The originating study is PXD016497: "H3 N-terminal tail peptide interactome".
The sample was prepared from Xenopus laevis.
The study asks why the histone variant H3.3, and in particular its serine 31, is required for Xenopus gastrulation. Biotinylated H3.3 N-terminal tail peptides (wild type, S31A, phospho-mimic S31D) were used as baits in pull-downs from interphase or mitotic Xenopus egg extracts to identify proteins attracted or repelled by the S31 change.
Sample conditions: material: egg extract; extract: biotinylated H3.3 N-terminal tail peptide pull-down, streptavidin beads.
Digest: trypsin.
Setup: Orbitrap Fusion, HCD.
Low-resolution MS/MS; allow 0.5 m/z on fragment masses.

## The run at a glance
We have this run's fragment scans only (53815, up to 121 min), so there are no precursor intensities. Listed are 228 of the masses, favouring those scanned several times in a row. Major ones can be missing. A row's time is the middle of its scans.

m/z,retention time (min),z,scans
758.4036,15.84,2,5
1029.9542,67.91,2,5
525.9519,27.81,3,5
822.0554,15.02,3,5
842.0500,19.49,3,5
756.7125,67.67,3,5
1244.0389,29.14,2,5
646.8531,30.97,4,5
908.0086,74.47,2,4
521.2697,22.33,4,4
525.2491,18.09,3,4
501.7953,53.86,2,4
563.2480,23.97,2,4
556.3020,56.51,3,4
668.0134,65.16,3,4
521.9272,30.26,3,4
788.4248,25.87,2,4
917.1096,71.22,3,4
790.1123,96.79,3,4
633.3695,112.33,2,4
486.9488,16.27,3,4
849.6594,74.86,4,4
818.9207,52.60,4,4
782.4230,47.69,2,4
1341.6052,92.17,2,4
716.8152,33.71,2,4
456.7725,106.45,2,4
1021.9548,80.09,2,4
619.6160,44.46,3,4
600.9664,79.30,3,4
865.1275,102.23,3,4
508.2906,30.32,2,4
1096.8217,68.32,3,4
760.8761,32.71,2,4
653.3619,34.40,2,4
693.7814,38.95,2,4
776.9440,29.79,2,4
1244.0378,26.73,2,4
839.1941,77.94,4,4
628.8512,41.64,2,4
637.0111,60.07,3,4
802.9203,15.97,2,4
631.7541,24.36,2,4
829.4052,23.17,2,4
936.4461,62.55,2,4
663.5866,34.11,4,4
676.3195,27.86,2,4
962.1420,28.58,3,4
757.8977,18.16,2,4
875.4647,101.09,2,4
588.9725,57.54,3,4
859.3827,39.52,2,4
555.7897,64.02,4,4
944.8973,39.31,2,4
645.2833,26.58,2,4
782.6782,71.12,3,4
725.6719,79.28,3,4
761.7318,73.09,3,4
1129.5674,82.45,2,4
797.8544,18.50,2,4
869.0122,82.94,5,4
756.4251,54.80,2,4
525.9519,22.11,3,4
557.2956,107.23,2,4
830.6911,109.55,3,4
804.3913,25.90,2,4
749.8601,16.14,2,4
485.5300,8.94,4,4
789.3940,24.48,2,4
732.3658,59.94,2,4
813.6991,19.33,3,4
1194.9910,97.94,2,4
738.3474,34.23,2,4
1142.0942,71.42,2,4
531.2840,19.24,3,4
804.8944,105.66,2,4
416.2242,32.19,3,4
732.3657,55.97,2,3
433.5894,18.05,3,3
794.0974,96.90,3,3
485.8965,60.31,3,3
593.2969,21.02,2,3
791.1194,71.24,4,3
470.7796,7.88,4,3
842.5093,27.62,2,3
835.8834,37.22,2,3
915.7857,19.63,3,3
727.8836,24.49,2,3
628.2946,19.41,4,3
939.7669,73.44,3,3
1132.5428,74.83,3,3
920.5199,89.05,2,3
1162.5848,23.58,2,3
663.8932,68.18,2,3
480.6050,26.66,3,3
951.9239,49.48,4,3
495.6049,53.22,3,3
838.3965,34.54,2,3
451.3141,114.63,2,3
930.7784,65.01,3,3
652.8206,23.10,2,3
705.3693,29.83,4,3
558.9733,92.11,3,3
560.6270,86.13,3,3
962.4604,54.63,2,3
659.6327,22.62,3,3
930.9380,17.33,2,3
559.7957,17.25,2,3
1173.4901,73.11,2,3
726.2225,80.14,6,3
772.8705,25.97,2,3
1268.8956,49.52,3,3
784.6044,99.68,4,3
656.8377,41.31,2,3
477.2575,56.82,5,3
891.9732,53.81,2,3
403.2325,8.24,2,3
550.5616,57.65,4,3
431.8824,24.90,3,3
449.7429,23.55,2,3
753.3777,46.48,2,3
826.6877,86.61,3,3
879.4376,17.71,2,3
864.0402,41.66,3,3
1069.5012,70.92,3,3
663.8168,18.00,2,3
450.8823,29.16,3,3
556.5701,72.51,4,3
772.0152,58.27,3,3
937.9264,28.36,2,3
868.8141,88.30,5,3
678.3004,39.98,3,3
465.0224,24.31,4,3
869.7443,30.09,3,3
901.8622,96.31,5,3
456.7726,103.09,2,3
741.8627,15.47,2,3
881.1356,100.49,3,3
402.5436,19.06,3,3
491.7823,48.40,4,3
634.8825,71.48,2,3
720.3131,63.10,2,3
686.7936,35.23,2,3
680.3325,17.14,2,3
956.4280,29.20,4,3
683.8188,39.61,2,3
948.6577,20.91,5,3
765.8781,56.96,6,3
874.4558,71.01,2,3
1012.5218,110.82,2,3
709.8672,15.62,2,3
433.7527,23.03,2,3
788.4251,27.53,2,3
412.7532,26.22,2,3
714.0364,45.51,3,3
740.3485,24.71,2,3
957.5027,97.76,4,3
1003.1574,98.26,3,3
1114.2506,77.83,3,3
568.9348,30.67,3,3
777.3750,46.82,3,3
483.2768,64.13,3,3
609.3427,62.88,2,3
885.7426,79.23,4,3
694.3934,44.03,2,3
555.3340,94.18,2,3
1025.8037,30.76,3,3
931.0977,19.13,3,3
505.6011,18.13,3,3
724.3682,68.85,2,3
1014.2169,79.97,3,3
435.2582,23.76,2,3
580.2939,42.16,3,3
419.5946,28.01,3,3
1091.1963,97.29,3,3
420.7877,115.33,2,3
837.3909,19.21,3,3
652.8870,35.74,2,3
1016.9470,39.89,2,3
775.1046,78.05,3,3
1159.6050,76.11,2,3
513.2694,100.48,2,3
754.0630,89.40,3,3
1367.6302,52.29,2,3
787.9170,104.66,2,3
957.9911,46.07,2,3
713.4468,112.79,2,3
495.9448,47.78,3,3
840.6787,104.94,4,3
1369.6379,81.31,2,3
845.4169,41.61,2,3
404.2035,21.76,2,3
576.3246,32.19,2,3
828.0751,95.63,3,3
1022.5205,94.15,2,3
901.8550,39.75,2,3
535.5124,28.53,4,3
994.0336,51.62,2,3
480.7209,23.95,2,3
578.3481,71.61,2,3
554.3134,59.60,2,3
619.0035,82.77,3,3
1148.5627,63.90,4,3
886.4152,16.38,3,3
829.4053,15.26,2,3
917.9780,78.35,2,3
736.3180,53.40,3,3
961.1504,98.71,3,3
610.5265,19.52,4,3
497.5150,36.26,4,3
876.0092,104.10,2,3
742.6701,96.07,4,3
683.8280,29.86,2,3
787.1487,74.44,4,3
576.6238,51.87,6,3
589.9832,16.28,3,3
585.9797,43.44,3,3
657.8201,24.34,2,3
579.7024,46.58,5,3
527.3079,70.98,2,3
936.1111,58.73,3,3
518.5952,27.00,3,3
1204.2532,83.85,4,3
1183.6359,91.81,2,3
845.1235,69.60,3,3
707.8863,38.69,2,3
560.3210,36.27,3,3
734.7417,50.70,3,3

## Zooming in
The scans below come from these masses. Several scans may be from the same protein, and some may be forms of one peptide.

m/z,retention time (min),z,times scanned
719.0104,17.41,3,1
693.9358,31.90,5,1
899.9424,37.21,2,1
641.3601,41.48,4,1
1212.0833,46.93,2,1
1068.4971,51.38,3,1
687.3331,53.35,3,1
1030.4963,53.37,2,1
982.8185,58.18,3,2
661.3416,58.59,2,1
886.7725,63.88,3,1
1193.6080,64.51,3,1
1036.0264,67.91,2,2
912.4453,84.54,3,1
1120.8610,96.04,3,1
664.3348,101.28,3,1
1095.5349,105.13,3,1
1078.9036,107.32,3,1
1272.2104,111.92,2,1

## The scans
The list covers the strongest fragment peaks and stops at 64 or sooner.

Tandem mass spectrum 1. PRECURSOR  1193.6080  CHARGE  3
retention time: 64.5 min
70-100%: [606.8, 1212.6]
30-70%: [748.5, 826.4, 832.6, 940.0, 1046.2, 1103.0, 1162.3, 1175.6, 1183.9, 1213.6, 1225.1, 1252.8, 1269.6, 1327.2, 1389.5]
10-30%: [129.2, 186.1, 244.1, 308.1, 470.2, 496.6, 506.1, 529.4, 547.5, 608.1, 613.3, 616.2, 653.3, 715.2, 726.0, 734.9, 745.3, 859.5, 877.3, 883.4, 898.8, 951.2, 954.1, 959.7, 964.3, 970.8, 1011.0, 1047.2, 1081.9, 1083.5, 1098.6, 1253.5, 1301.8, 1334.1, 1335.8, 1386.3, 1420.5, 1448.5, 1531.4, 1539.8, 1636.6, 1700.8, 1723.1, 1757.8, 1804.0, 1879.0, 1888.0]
Marked peaks:
mz,ion
832.6,y7
1212.6,y11
606.8,y11^2
964.3,y17^2
1335.8,y24^2
1539.8,y27^2 +RHN
748.5,b12^2
826.4,b14^2 +VG
883.4,b15^2 +L
1879.0,b16 +N
940.0,b16^2
1046.2,b18^2 +PD
1183.9,b20^2 +FK
970.8,b25^3
1098.6,y10-NH3 or y20-H2O^2
1213.6,y11 13C
Shortlist:
1. LEEERHNLITEMVGLNPDFKPPADYKPPATR as its M+1 isotope, 0.85
Source protein: Branchpoint-bridging protein (XELAEV_18024162mg, A0A974CX82)

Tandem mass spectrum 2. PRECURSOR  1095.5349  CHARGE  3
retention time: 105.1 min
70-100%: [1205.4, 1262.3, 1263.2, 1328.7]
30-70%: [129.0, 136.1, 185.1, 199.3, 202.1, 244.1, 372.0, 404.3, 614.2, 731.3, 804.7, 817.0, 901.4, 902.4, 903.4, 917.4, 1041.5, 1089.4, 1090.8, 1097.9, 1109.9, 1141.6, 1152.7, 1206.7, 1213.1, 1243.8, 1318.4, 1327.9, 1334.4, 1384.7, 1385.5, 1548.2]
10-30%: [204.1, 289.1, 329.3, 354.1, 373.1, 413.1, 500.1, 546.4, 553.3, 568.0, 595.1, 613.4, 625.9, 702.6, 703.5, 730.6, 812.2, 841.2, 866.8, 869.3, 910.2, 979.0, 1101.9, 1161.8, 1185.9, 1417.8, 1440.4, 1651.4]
Marked peaks:
mz,ion
204.1,y2 +GK
404.3,y4 +TV
804.7,y8
901.4,y9 +P
1206.7,y12 +CSD
1334.4,y13 +Q
1041.5,y20^2
1262.3,y25^2
1327.9,y26^2 +M
1384.7,y27^2 +L
202.1,b2 +SN
289.1,b3 +S
613.4,b6-H2O
Shortlist:
1. SNSTQLMDGAVVALQNLAHQCSDPTAVETVGK, 0.90
Source protein: a variant or close relative of EIF-2-alpha kinase activator GCN1-like (gcn1.S, A0A8J0UA78)

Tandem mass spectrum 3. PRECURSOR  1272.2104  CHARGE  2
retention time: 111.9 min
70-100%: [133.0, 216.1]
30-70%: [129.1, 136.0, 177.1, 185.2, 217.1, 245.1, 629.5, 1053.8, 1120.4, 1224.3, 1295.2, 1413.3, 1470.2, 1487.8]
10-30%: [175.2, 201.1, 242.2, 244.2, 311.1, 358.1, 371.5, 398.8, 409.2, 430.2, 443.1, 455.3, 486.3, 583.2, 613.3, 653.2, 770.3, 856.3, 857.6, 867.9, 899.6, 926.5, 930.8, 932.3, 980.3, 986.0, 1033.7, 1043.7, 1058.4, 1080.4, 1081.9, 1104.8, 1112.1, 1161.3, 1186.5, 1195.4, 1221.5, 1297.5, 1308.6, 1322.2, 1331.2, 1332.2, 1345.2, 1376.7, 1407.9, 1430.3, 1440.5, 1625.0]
Marked peaks: none
Shortlist: unknown

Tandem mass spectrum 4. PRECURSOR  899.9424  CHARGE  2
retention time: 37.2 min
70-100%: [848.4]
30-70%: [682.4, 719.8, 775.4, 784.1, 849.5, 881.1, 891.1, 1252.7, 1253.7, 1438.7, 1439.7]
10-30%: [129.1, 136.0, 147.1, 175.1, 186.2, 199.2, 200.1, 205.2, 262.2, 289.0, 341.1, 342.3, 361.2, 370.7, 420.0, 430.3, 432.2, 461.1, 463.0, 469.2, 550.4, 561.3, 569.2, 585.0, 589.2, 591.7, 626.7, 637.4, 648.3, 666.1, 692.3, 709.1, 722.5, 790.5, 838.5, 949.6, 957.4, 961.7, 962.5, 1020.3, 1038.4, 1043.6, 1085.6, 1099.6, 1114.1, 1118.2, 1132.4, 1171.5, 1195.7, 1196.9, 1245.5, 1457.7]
Marked peaks:
mz,ion
175.1,y1 +R
262.2,y2 +S
432.2,y4 +AV
561.3,y5 +E
648.3,y6 +S
848.4,y8 +SL
961.7,y9 +L
1195.7,y11 +PH
1252.7,y12 +G
784.1,y15^2 +QGE
838.5,b8
1038.4,b10 +LS
682.4,y13-H2O^2
205.2,a2
361.2,b3 or y3
719.8,y14^2 or b14^2
1438.7,y14 or b14
891.1,precursor-H2O^2
849.5,y8 13C
1196.9,y11 13C
Shortlist:
1. TMQGEGPHLSLSEAVSR, 0.99
Source protein: Large proline-rich protein bag6-A (Bag6-a, Q9YHD3) (or a close relative)

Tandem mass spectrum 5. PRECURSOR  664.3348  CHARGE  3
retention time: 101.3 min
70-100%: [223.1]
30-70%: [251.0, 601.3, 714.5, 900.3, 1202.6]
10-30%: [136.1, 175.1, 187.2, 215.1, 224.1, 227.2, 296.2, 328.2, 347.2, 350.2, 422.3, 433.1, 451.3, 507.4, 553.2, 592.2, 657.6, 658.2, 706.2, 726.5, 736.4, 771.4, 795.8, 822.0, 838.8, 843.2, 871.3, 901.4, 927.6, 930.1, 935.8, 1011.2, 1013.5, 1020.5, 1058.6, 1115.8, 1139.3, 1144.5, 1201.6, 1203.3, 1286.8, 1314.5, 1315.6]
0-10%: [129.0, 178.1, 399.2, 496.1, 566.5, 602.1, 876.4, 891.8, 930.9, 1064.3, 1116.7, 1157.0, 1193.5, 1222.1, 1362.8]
Marked peaks:
mz,ion
175.1,y1 +R
347.2,y3 +AT
296.2,y5^2 +ED
706.2,y6 +D
843.2,y7 +H
422.3,y7^2
900.3,y8 +G
1013.5,y9 +L
507.4,y9^2
1144.5,y10 +M
1201.6,y11 +G
601.3,y11^2
1314.5,y12 +L
714.5,y13^2 +L
771.4,y14^2 +L
871.3,y16^2 +VT
251.0,b2 +SY
350.2,b3 +V
451.3,b4 +T
592.2,y11-H2O^2
433.1,b4-H2O
223.1,a2
136.1,immonium Y
901.4,y8 13C
1315.6,y12 13C
Shortlist:
1. SYVTLLLGMLGHDEDATR, 0.99
Source protein: EIF-2-alpha kinase activator GCN1-like (gcn1.S, A0A8J0UA78)

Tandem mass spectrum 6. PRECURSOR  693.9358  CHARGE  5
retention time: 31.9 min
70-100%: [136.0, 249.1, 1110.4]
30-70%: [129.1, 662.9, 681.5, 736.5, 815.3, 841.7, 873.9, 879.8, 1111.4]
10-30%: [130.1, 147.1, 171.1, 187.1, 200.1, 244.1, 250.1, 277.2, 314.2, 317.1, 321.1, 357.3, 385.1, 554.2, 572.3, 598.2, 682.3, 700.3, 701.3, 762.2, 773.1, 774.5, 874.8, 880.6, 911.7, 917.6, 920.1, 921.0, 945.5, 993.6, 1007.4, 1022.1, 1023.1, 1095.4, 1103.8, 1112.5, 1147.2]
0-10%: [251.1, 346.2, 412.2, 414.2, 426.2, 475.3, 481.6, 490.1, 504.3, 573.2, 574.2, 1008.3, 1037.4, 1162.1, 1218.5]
Marked peaks:
mz,ion
147.1,y1 +K
346.2,y3 +AK
475.3,y4 +E
572.3,y5 +P
700.3,y6 +Q
815.3,y7 +D
920.1,y17^2
993.6,y18^2 +F
662.9,y18^3
1022.1,y19^2 +G
1103.8,y20^2 +Y
774.5,y21^3 +D
1218.5,y22^2 +N
841.7,y23^3 +S
879.8,y24^3 +N
1037.4,y29^3
171.1,b2 +IG
357.3,b4 +GE
129.1,y1-H2O
554.2,y5-H2O
598.2,b7-H2O
200.1,a3
136.0,immonium Y
573.2,y5 13C
Shortlist:
1. IGGETGTTINSNDYGFGGQKRPLDDGDQPEAKK, 0.99
Source protein: Far upstream element-binding protein 1 (fubp1.S, A0A8J0V8K7)

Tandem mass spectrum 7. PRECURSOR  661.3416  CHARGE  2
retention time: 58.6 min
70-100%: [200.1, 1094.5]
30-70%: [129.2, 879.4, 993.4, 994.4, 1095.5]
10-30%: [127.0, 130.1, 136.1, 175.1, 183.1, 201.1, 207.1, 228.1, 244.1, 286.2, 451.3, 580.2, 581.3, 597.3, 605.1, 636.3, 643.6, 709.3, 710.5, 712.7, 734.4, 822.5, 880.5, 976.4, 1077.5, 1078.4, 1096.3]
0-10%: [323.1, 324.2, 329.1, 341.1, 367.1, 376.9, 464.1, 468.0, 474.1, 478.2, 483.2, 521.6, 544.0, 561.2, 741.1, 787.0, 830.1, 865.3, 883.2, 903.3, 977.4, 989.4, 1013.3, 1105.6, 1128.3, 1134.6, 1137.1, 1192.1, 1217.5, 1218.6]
Marked peaks:
mz,ion
175.1,y1 +R
451.3,y3 +YI
580.2,y4 +E
709.3,y5 +E
879.4,y7 +GL
993.4,y8 +N
1094.5,y9 +T
228.1,b2 +NL
329.1,b3 +T
976.4,y8-NH3
1077.5,y9-NH3
483.2,b5-NH3
200.1,a2
136.1,immonium Y
880.5,y7 13C
977.4,y8-NH3 13C
1078.4,y9-NH3 13C
1095.5,y9 13C
Shortlist:
1. NLTNGLEEYIR, 0.99
Source protein: Large proline-rich protein bag6-A (Bag6-a, Q9YHD3) (or a close relative)

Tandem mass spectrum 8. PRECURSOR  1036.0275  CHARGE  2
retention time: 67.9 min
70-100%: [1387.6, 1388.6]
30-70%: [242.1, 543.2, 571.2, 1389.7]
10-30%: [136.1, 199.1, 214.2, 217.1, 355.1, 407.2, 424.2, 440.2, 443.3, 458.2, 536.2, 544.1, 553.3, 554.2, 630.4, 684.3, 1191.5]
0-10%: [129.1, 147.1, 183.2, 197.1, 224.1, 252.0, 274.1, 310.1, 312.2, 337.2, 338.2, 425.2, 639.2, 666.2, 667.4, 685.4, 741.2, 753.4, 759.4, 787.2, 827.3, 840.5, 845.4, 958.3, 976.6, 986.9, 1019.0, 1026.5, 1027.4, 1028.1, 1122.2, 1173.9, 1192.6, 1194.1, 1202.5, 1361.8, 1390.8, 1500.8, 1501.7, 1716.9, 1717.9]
Marked peaks:
mz,ion
147.1,y1 +K
543.2,y5
630.4,y6 +S
759.4,y7 +E
1191.5,y11
1387.6,y13 +PV
1716.9,y16 +SEI
242.1,b2 +QL
355.1,b3 +I
571.2,b5 +SE
684.3,b6 +I
129.1,y1-H2O
741.2,y7-H2O
224.1,b2-H2O
337.2,b3-H2O
338.2,b3-NH3
424.2,b4-H2O
553.3,b5-H2O
666.2,b6-H2O
214.2,a2
753.4,a7
544.1,y5 13C
1192.6,y11 13C
1388.6,y13 13C
1717.9,y16 13C
Shortlist:
1. QLISEIPVTDSEESPELGK, 0.99
Source protein: EIF-2-alpha kinase activator GCN1-like (gcn1.S, A0A8J0UA78)

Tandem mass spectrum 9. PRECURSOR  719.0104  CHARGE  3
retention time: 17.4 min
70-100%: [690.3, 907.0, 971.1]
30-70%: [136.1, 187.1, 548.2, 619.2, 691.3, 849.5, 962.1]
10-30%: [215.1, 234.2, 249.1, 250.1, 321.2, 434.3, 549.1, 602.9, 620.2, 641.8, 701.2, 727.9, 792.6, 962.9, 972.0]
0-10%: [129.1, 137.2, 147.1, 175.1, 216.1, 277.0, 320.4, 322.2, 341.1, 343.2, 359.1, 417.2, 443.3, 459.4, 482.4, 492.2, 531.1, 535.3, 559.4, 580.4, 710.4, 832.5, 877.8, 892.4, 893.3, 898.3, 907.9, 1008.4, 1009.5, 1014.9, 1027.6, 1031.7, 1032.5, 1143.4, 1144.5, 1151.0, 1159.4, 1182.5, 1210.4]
Marked peaks:
mz,ion
175.1,y1 +R
559.4,y9^2
602.9,y10^2 +S
727.9,y12^2 +SY
792.6,y13^2 +E
849.5,y14^2 +N
907.0,y15^2 +D
971.1,y16^2 +Q
1027.6,y17^2 +L
215.1,b2 +TL
343.2,b3 +Q
701.2,b6 +DNE
619.2,b11^2
962.1,y16-H2O^2
187.1,a2
136.1,immonium Y
Shortlist:
1. TLQDNESYSAQRFPNTQR, 0.99
Source protein: Large proline-rich protein bag6-A (Bag6-a, Q9YHD3)

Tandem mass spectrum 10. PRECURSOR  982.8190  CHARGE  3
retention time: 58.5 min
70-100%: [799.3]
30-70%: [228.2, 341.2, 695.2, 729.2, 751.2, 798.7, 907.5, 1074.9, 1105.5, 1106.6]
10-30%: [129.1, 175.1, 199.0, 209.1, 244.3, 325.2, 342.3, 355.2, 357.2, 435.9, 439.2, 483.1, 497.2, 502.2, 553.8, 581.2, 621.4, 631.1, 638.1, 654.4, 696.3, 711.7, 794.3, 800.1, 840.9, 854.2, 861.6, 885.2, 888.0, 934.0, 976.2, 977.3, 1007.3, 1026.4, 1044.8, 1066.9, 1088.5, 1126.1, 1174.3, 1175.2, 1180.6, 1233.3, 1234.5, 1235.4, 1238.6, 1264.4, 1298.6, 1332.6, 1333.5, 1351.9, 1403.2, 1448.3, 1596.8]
Marked peaks:
mz,ion
244.3,y2 +PK
341.2,y3 +P
695.2,y6 +PQE
907.5,y8 +VL
1105.5,y10 +PT
1234.5,y11 +E
1596.8,y15
799.3,y15^2
228.2,b2 +VQ
357.2,b3 +E
129.1,y1-H2O
1088.5,y10-NH3
1332.6,b11-H2O
581.2,b5-H2O or y5-NH3
1126.1,b21-H3PO4^2 or y21-H3PO4^2
696.3,y6 13C
1235.4,y11 13C
Shortlist:
1. VQEELEEKS(ph)PTPPPAEPTVLPQEPPK, 0.65
2. VQEELEEKSPT(ph)PPPAEPTVLPQEPPK, 0.20
The peaks do not settle the modification site.
Source protein: G3BP stress granule assembly factor 2 L homeolog isoform X1 (g3bp2.L, A0A8J0UCJ4), if the peptide is right

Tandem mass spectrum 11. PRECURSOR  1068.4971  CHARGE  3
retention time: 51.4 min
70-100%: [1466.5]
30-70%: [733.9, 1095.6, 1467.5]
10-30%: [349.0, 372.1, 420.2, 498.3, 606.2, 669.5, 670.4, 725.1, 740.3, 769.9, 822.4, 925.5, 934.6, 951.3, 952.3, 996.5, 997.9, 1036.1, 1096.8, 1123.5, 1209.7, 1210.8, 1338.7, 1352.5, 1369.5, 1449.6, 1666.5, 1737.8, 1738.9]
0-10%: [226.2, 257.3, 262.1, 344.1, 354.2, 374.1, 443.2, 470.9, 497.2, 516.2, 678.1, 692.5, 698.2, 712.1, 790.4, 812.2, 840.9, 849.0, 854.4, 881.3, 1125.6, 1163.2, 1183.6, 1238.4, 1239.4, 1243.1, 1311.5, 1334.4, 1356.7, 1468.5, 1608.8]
Marked peaks:
mz,ion
262.1,y2 +SR
420.2,y4 +AS
606.2,y6 +GE
822.4,y8 +SE
951.3,y9 +E
1123.5,y11 +TA
1238.4,y12 +D
1369.5,y13 +M
1466.5,y14 +P
997.9,y19^2
498.3,b4
740.3,b6 +LE
925.5,b8 +GQ
996.5,b9 +A
1095.6,b10 +V
1209.7,b11 +N
1338.7,b12 +E
1608.8,b15 +QAA
1737.8,b16 +E
1352.5,y13-NH3
1449.6,y14-NH3
733.9,b13^2 or y14^2
952.3,y9 13C
1096.8,b10 13C
1210.8,b11 13C
1239.4,y12 13C
1467.5,y14 13C
Shortlist:
1. ILDRLEGQAVNEQAAEPMDTAESEGEASSR, 0.99
Source protein: Large proline-rich protein bag6-A (Bag6-a, Q9YHD3)

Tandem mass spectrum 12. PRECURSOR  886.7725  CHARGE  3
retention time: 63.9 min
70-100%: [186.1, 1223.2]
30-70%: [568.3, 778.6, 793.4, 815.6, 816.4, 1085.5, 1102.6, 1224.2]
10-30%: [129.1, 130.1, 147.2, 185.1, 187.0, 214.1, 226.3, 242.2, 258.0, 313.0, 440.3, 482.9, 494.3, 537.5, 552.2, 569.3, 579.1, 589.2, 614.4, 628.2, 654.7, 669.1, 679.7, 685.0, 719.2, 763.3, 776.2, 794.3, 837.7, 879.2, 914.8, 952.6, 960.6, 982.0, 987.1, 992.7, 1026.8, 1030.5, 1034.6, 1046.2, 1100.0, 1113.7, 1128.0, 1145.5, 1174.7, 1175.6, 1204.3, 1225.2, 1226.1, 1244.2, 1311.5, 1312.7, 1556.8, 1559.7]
Marked peaks:
mz,ion
147.2,y1 +K
793.4,y7
1311.5,y12
778.6,y14^2 +PF
654.7,y17^3 +EYN
1102.6,y19^2 +LE
1174.7,y21^2 +SG
1223.2,y22^2 +P
815.6,y22^3
214.1,b2 +NV
129.1,y1-H2O
130.1,y1-NH3
186.1,a2
568.3,y5 or b6
1046.2,y18^2 or b19^2
1085.5,b20-H2O^2 or b10-H2O
Shortlist:
1. NVPSGLEEYNPFSDSQTPQPPKVK, 0.90
Source protein: Secretory carrier-associated membrane protein (scamp1.L, A0A1L8I262)

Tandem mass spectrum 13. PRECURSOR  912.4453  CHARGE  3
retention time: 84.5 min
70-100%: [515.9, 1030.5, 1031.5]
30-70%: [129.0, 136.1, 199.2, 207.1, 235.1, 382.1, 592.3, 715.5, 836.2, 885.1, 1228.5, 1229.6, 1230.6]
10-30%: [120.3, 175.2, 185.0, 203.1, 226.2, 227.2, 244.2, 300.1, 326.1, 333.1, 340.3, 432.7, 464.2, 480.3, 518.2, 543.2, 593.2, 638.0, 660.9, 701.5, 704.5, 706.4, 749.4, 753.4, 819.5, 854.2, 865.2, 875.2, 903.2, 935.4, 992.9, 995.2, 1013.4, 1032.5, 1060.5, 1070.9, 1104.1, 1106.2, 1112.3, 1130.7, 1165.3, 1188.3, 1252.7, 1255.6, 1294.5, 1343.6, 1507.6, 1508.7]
Marked peaks:
mz,ion
175.2,y1 +R
333.1,y3 +AS
464.2,y4 +M
592.3,y5 +Q
819.5,y7 +NI
1030.5,y9 +PN
515.9,y9^2
1228.5,y11 +PT
1343.6,y12 +D
854.2,y15^2 +HQV
992.9,y17^2 +YL
235.1,b2 +SF
382.1,b3 +F
1507.6,b12
244.2,y2-H2O
1013.4,y9-NH3
207.1,a2
136.1,immonium Y
1031.5,y9 13C
1229.6,y11 13C
1508.7,b12 13C
Shortlist:
1. SFFLQEYLHQVDPTPNNIQMASR, 0.99
Source protein: Large proline-rich protein bag6-A (Bag6-a, Q9YHD3)

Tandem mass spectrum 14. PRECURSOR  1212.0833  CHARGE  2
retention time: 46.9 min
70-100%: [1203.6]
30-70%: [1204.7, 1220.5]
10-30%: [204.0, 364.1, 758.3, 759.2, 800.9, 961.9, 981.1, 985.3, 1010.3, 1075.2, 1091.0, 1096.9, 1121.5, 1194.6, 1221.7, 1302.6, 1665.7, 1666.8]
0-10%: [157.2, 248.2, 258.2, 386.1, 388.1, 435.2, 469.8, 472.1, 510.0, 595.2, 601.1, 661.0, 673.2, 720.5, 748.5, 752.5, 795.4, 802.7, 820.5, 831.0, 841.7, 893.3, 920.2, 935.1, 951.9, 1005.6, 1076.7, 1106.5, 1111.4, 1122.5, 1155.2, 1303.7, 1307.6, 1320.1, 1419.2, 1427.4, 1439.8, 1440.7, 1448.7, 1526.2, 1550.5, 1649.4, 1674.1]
Marked peaks:
mz,ion
748.5,y8
1106.5,y11 +WTA
1302.6,y13 +VP
1439.8,y14 +H
720.5,y14^2
1665.7,y16 +PE
961.9,y18^2 +QE
1091.0,y21^2 +SGI
1155.2,y22^2 +E
388.1,b4
758.3,b7 +IQE
1121.5,b10 +PEH
1220.5,b11 +V
752.5,b13^2 +PW
157.2,y1-H2O
601.1,a6
1122.5,b10 13C
1221.7,b11 13C
1303.7,y13 13C
1440.7,y14 13C
Shortlist:
1. NESGIQEPEHVPWTASSGTAGIR, 0.99
Source protein: Nuclear pore complex protein Nup133 (XELAEV_18018579mg, A0A974DD84)

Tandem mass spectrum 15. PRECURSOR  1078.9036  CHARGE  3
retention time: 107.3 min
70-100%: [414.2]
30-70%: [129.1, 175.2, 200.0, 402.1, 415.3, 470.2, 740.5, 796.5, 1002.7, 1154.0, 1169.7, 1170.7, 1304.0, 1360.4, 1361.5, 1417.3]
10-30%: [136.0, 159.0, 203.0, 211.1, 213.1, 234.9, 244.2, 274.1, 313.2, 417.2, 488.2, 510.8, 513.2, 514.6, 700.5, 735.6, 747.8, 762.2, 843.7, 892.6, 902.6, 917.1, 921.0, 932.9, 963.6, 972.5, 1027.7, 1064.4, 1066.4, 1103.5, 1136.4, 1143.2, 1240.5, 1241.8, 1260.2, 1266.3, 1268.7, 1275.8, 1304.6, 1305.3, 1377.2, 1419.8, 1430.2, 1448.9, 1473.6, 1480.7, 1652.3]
Marked peaks:
mz,ion
159.0,y3^2 +GLK
414.2,y4 +P
513.2,y5 +V
796.5,y8 +PSV
1169.7,y11 +PYL
921.0,y17^2
1027.7,y19^2 +LT
1304.0,y24^2
1360.4,y25^2 +I
1480.7,y27^2 +QI
203.0,b2 +MA
274.1,b3 +A
402.1,b4 +Q
129.1,y1-H2O
892.6,y9-NH3
1266.3,y23-H2O^2
1154.0,b21-H2O^2
175.2,a2
136.0,immonium Y
415.3,y4 13C
Shortlist:
1. MAAQIIGNMYSLTDQKDLAPYLPSVVPGLK as its M+1 isotope, 0.85
Source protein: EIF-2-alpha kinase activator GCN1-like (gcn1.S, A0A8J0UA78)

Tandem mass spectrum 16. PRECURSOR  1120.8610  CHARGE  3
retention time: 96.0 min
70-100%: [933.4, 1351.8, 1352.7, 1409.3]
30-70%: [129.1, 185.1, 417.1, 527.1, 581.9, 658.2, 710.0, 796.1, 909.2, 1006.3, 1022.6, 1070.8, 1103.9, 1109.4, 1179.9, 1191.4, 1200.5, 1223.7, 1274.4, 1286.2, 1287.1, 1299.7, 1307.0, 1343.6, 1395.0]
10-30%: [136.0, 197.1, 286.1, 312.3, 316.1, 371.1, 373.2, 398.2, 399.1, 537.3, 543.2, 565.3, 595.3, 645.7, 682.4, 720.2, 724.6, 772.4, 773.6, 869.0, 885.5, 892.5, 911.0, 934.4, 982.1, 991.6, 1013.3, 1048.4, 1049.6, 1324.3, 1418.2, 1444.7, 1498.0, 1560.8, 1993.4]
Marked peaks:
mz,ion
565.3,y5
933.4,y9
1048.4,y10 +D
796.1,y15^2
909.2,y17^2 +NL
1200.5,y23^2
1286.2,y25^2 +DG
1351.8,y26^2 +M
982.1,y28^3 +QL
316.1,b3 +SNN
417.1,b4 +T
658.2,b6 +QL
885.5,b17^2
129.1,y1-H2O
399.1,b4-H2O
527.1,b5-H2O
772.4,b7-NH3
934.4,y9 13C
Shortlist:
1. SNNTQLMDGAVVALQNLSHQCSDPTAVETMGK as its M+1 isotope, 0.90
Source protein: EIF-2-alpha kinase activator GCN1-like (gcn1.S, A0A8J0UA78)

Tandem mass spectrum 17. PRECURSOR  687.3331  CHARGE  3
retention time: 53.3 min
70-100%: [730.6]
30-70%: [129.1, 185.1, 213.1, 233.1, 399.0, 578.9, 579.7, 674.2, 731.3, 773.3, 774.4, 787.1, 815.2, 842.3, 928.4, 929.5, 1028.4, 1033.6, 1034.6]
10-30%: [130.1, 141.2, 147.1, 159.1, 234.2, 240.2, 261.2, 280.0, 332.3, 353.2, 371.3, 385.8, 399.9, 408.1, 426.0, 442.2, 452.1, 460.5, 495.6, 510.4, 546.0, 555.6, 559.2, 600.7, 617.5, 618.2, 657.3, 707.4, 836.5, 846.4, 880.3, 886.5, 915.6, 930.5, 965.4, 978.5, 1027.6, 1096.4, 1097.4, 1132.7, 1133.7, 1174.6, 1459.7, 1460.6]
Marked peaks:
mz,ion
147.1,y1 +K
707.4,y7
965.4,y9 +EE
1096.4,y10 +M
617.5,y11^2 +H
1459.7,y13 +PE
730.6,y13^2
787.1,y14^2 +L
880.3,y16^2 +SV
915.6,y17^2 +A
129.1,y1-H2O
213.1,b2-H2O
371.3,b4-H2O
836.5,y8 or y15^2
Shortlist:
1. ETASVLPEHMEESLSSVSK, 0.99
Source protein: Nuclear pore complex protein Nup133 (XELAEV_18018579mg, A0A974DD84)

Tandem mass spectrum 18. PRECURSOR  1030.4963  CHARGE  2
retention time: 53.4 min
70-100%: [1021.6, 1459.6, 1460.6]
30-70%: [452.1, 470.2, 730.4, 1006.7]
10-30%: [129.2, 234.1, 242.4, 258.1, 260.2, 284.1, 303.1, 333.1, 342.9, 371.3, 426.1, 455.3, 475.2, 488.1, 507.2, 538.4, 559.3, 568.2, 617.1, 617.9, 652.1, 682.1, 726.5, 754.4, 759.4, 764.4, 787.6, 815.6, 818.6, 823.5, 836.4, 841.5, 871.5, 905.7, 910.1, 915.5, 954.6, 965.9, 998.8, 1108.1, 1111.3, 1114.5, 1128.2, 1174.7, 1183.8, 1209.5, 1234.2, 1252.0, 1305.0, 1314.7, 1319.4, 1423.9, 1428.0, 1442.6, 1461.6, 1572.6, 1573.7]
Same neutral mass as scan 17, at another charge and at about the same time. The peaks in common include scan 17's y13, y13^2 and y17^2.
Marked peaks:
mz,ion
234.1,y2 +SK
333.1,y3 +V
507.2,y5 +SS
836.4,y8 +ESL
1459.6,y13
730.4,y13^2
915.5,y17^2
965.9,y18^2 +T
488.1,b5
1442.6,y13-NH3
284.1,b3-H2O
470.2,b5-H2O
1021.6,precursor-H2O^2
1460.6,y13 13C
Shortlist:
1. ETASVLPEHMEESLSSVSK, 0.99
Source protein: Nuclear pore complex protein Nup133 (XELAEV_18018579mg, A0A974DD84)

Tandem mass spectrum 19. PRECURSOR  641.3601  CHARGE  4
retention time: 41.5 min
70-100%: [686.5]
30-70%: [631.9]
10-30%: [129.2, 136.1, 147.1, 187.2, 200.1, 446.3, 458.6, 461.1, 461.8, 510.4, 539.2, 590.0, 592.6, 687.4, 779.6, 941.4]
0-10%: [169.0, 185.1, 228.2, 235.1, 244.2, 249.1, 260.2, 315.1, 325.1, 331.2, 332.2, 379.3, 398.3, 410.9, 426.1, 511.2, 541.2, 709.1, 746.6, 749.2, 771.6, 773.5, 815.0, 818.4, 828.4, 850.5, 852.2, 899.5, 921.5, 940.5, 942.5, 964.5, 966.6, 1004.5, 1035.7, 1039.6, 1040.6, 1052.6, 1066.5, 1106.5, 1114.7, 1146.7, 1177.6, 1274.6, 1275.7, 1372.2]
Marked peaks:
mz,ion
461.1,y4
315.1,y6^2 +PA
828.4,y8 +KA
941.4,y9 +I
1040.6,y10 +V
1177.6,y11 +H
1274.6,y12 +P
686.5,y13^2 +P
771.6,y15^2 +GI
815.0,y16^2 +S
850.5,y17^2 +A
228.2,b2 +NL
325.1,b3 +P
1004.5,b11-NH3
200.1,a2
942.5,y9 13C
1275.7,y12 13C
Shortlist:
1. NLPPSGTVPASGIPPHVIKAPASQAR, 0.99
Source protein: G3BP stress granule assembly factor 2 L homeolog isoform X1 (g3bp2.L, A0A8J0UCJ4)

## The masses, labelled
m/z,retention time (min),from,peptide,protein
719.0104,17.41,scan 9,TLQDNESYSAQRFPNTQR,Bag6-a
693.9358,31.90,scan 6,IGGETGTTINSNDYGFGGQKRPLDDGDQPEAKK,fubp1.S
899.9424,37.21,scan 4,TMQGEGPHLSLSEAVSR,Bag6-a (or a close relative)
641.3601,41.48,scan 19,NLPPSGTVPASGIPPHVIKAPASQAR,g3bp2.L
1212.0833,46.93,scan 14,NESGIQEPEHVPWTASSGTAGIR,Nuclear pore complex protein Nup133 (A0A974DD84)
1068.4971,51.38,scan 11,ILDRLEGQAVNEQAAEPMDTAESEGEASSR,Bag6-a
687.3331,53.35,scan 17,ETASVLPEHMEESLSSVSK,Nuclear pore complex protein Nup133 (A0A974DD84)
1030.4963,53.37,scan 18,ETASVLPEHMEESLSSVSK,Nuclear pore complex protein Nup133 (A0A974DD84)
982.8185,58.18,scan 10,VQEELEEKS(ph)PTPPPAEPTVLPQEPPK (uncertain),"g3bp2.L, if the peptide is right"
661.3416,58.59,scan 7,NLTNGLEEYIR,Bag6-a (or a close relative)
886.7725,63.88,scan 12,NVPSGLEEYNPFSDSQTPQPPKVK,scamp1.L
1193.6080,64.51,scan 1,LEEERHNLITEMVGLNPDFKPPADYKPPATR as its M+1 isotope,Branchpoint-bridging protein (A0A974CX82)
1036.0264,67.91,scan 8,QLISEIPVTDSEESPELGK,gcn1.S
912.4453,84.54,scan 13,SFFLQEYLHQVDPTPNNIQMASR,Bag6-a
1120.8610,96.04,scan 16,SNNTQLMDGAVVALQNLSHQCSDPTAVETMGK as its M+1 isotope,gcn1.S
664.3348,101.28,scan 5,SYVTLLLGMLGHDEDATR,gcn1.S
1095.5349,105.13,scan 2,SNSTQLMDGAVVALQNLAHQCSDPTAVETVGK,a variant or close relative of gcn1.S
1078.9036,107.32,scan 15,MAAQIIGNMYSLTDQKDLAPYLPSVVPGLK as its M+1 isotope,gcn1.S
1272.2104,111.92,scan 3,unassigned,-

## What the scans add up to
- Scans 2, 5, 8, 15 and 16: 5 peptides of EIF-2-alpha kinase activator GCN1-like (gcn1.S, A0A8J0UA78) or of its close relatives.
- Scans 4, 7, 9, 11 and 13: 5 peptides of Large proline-rich protein bag6-A (Bag6-a, Q9YHD3). These scans cover residues 183-212, 789-822, 1056-1072 and 1112-1129 of its 1135 residues. 2 of the peptides could also come from a close relative.
- Scans 14, 17 and 18: 2 peptides of Nuclear pore complex protein Nup133 (XELAEV_18018579mg, A0A974DD84). These scans cover residues 467-485 and 738-760 of its 1140 residues.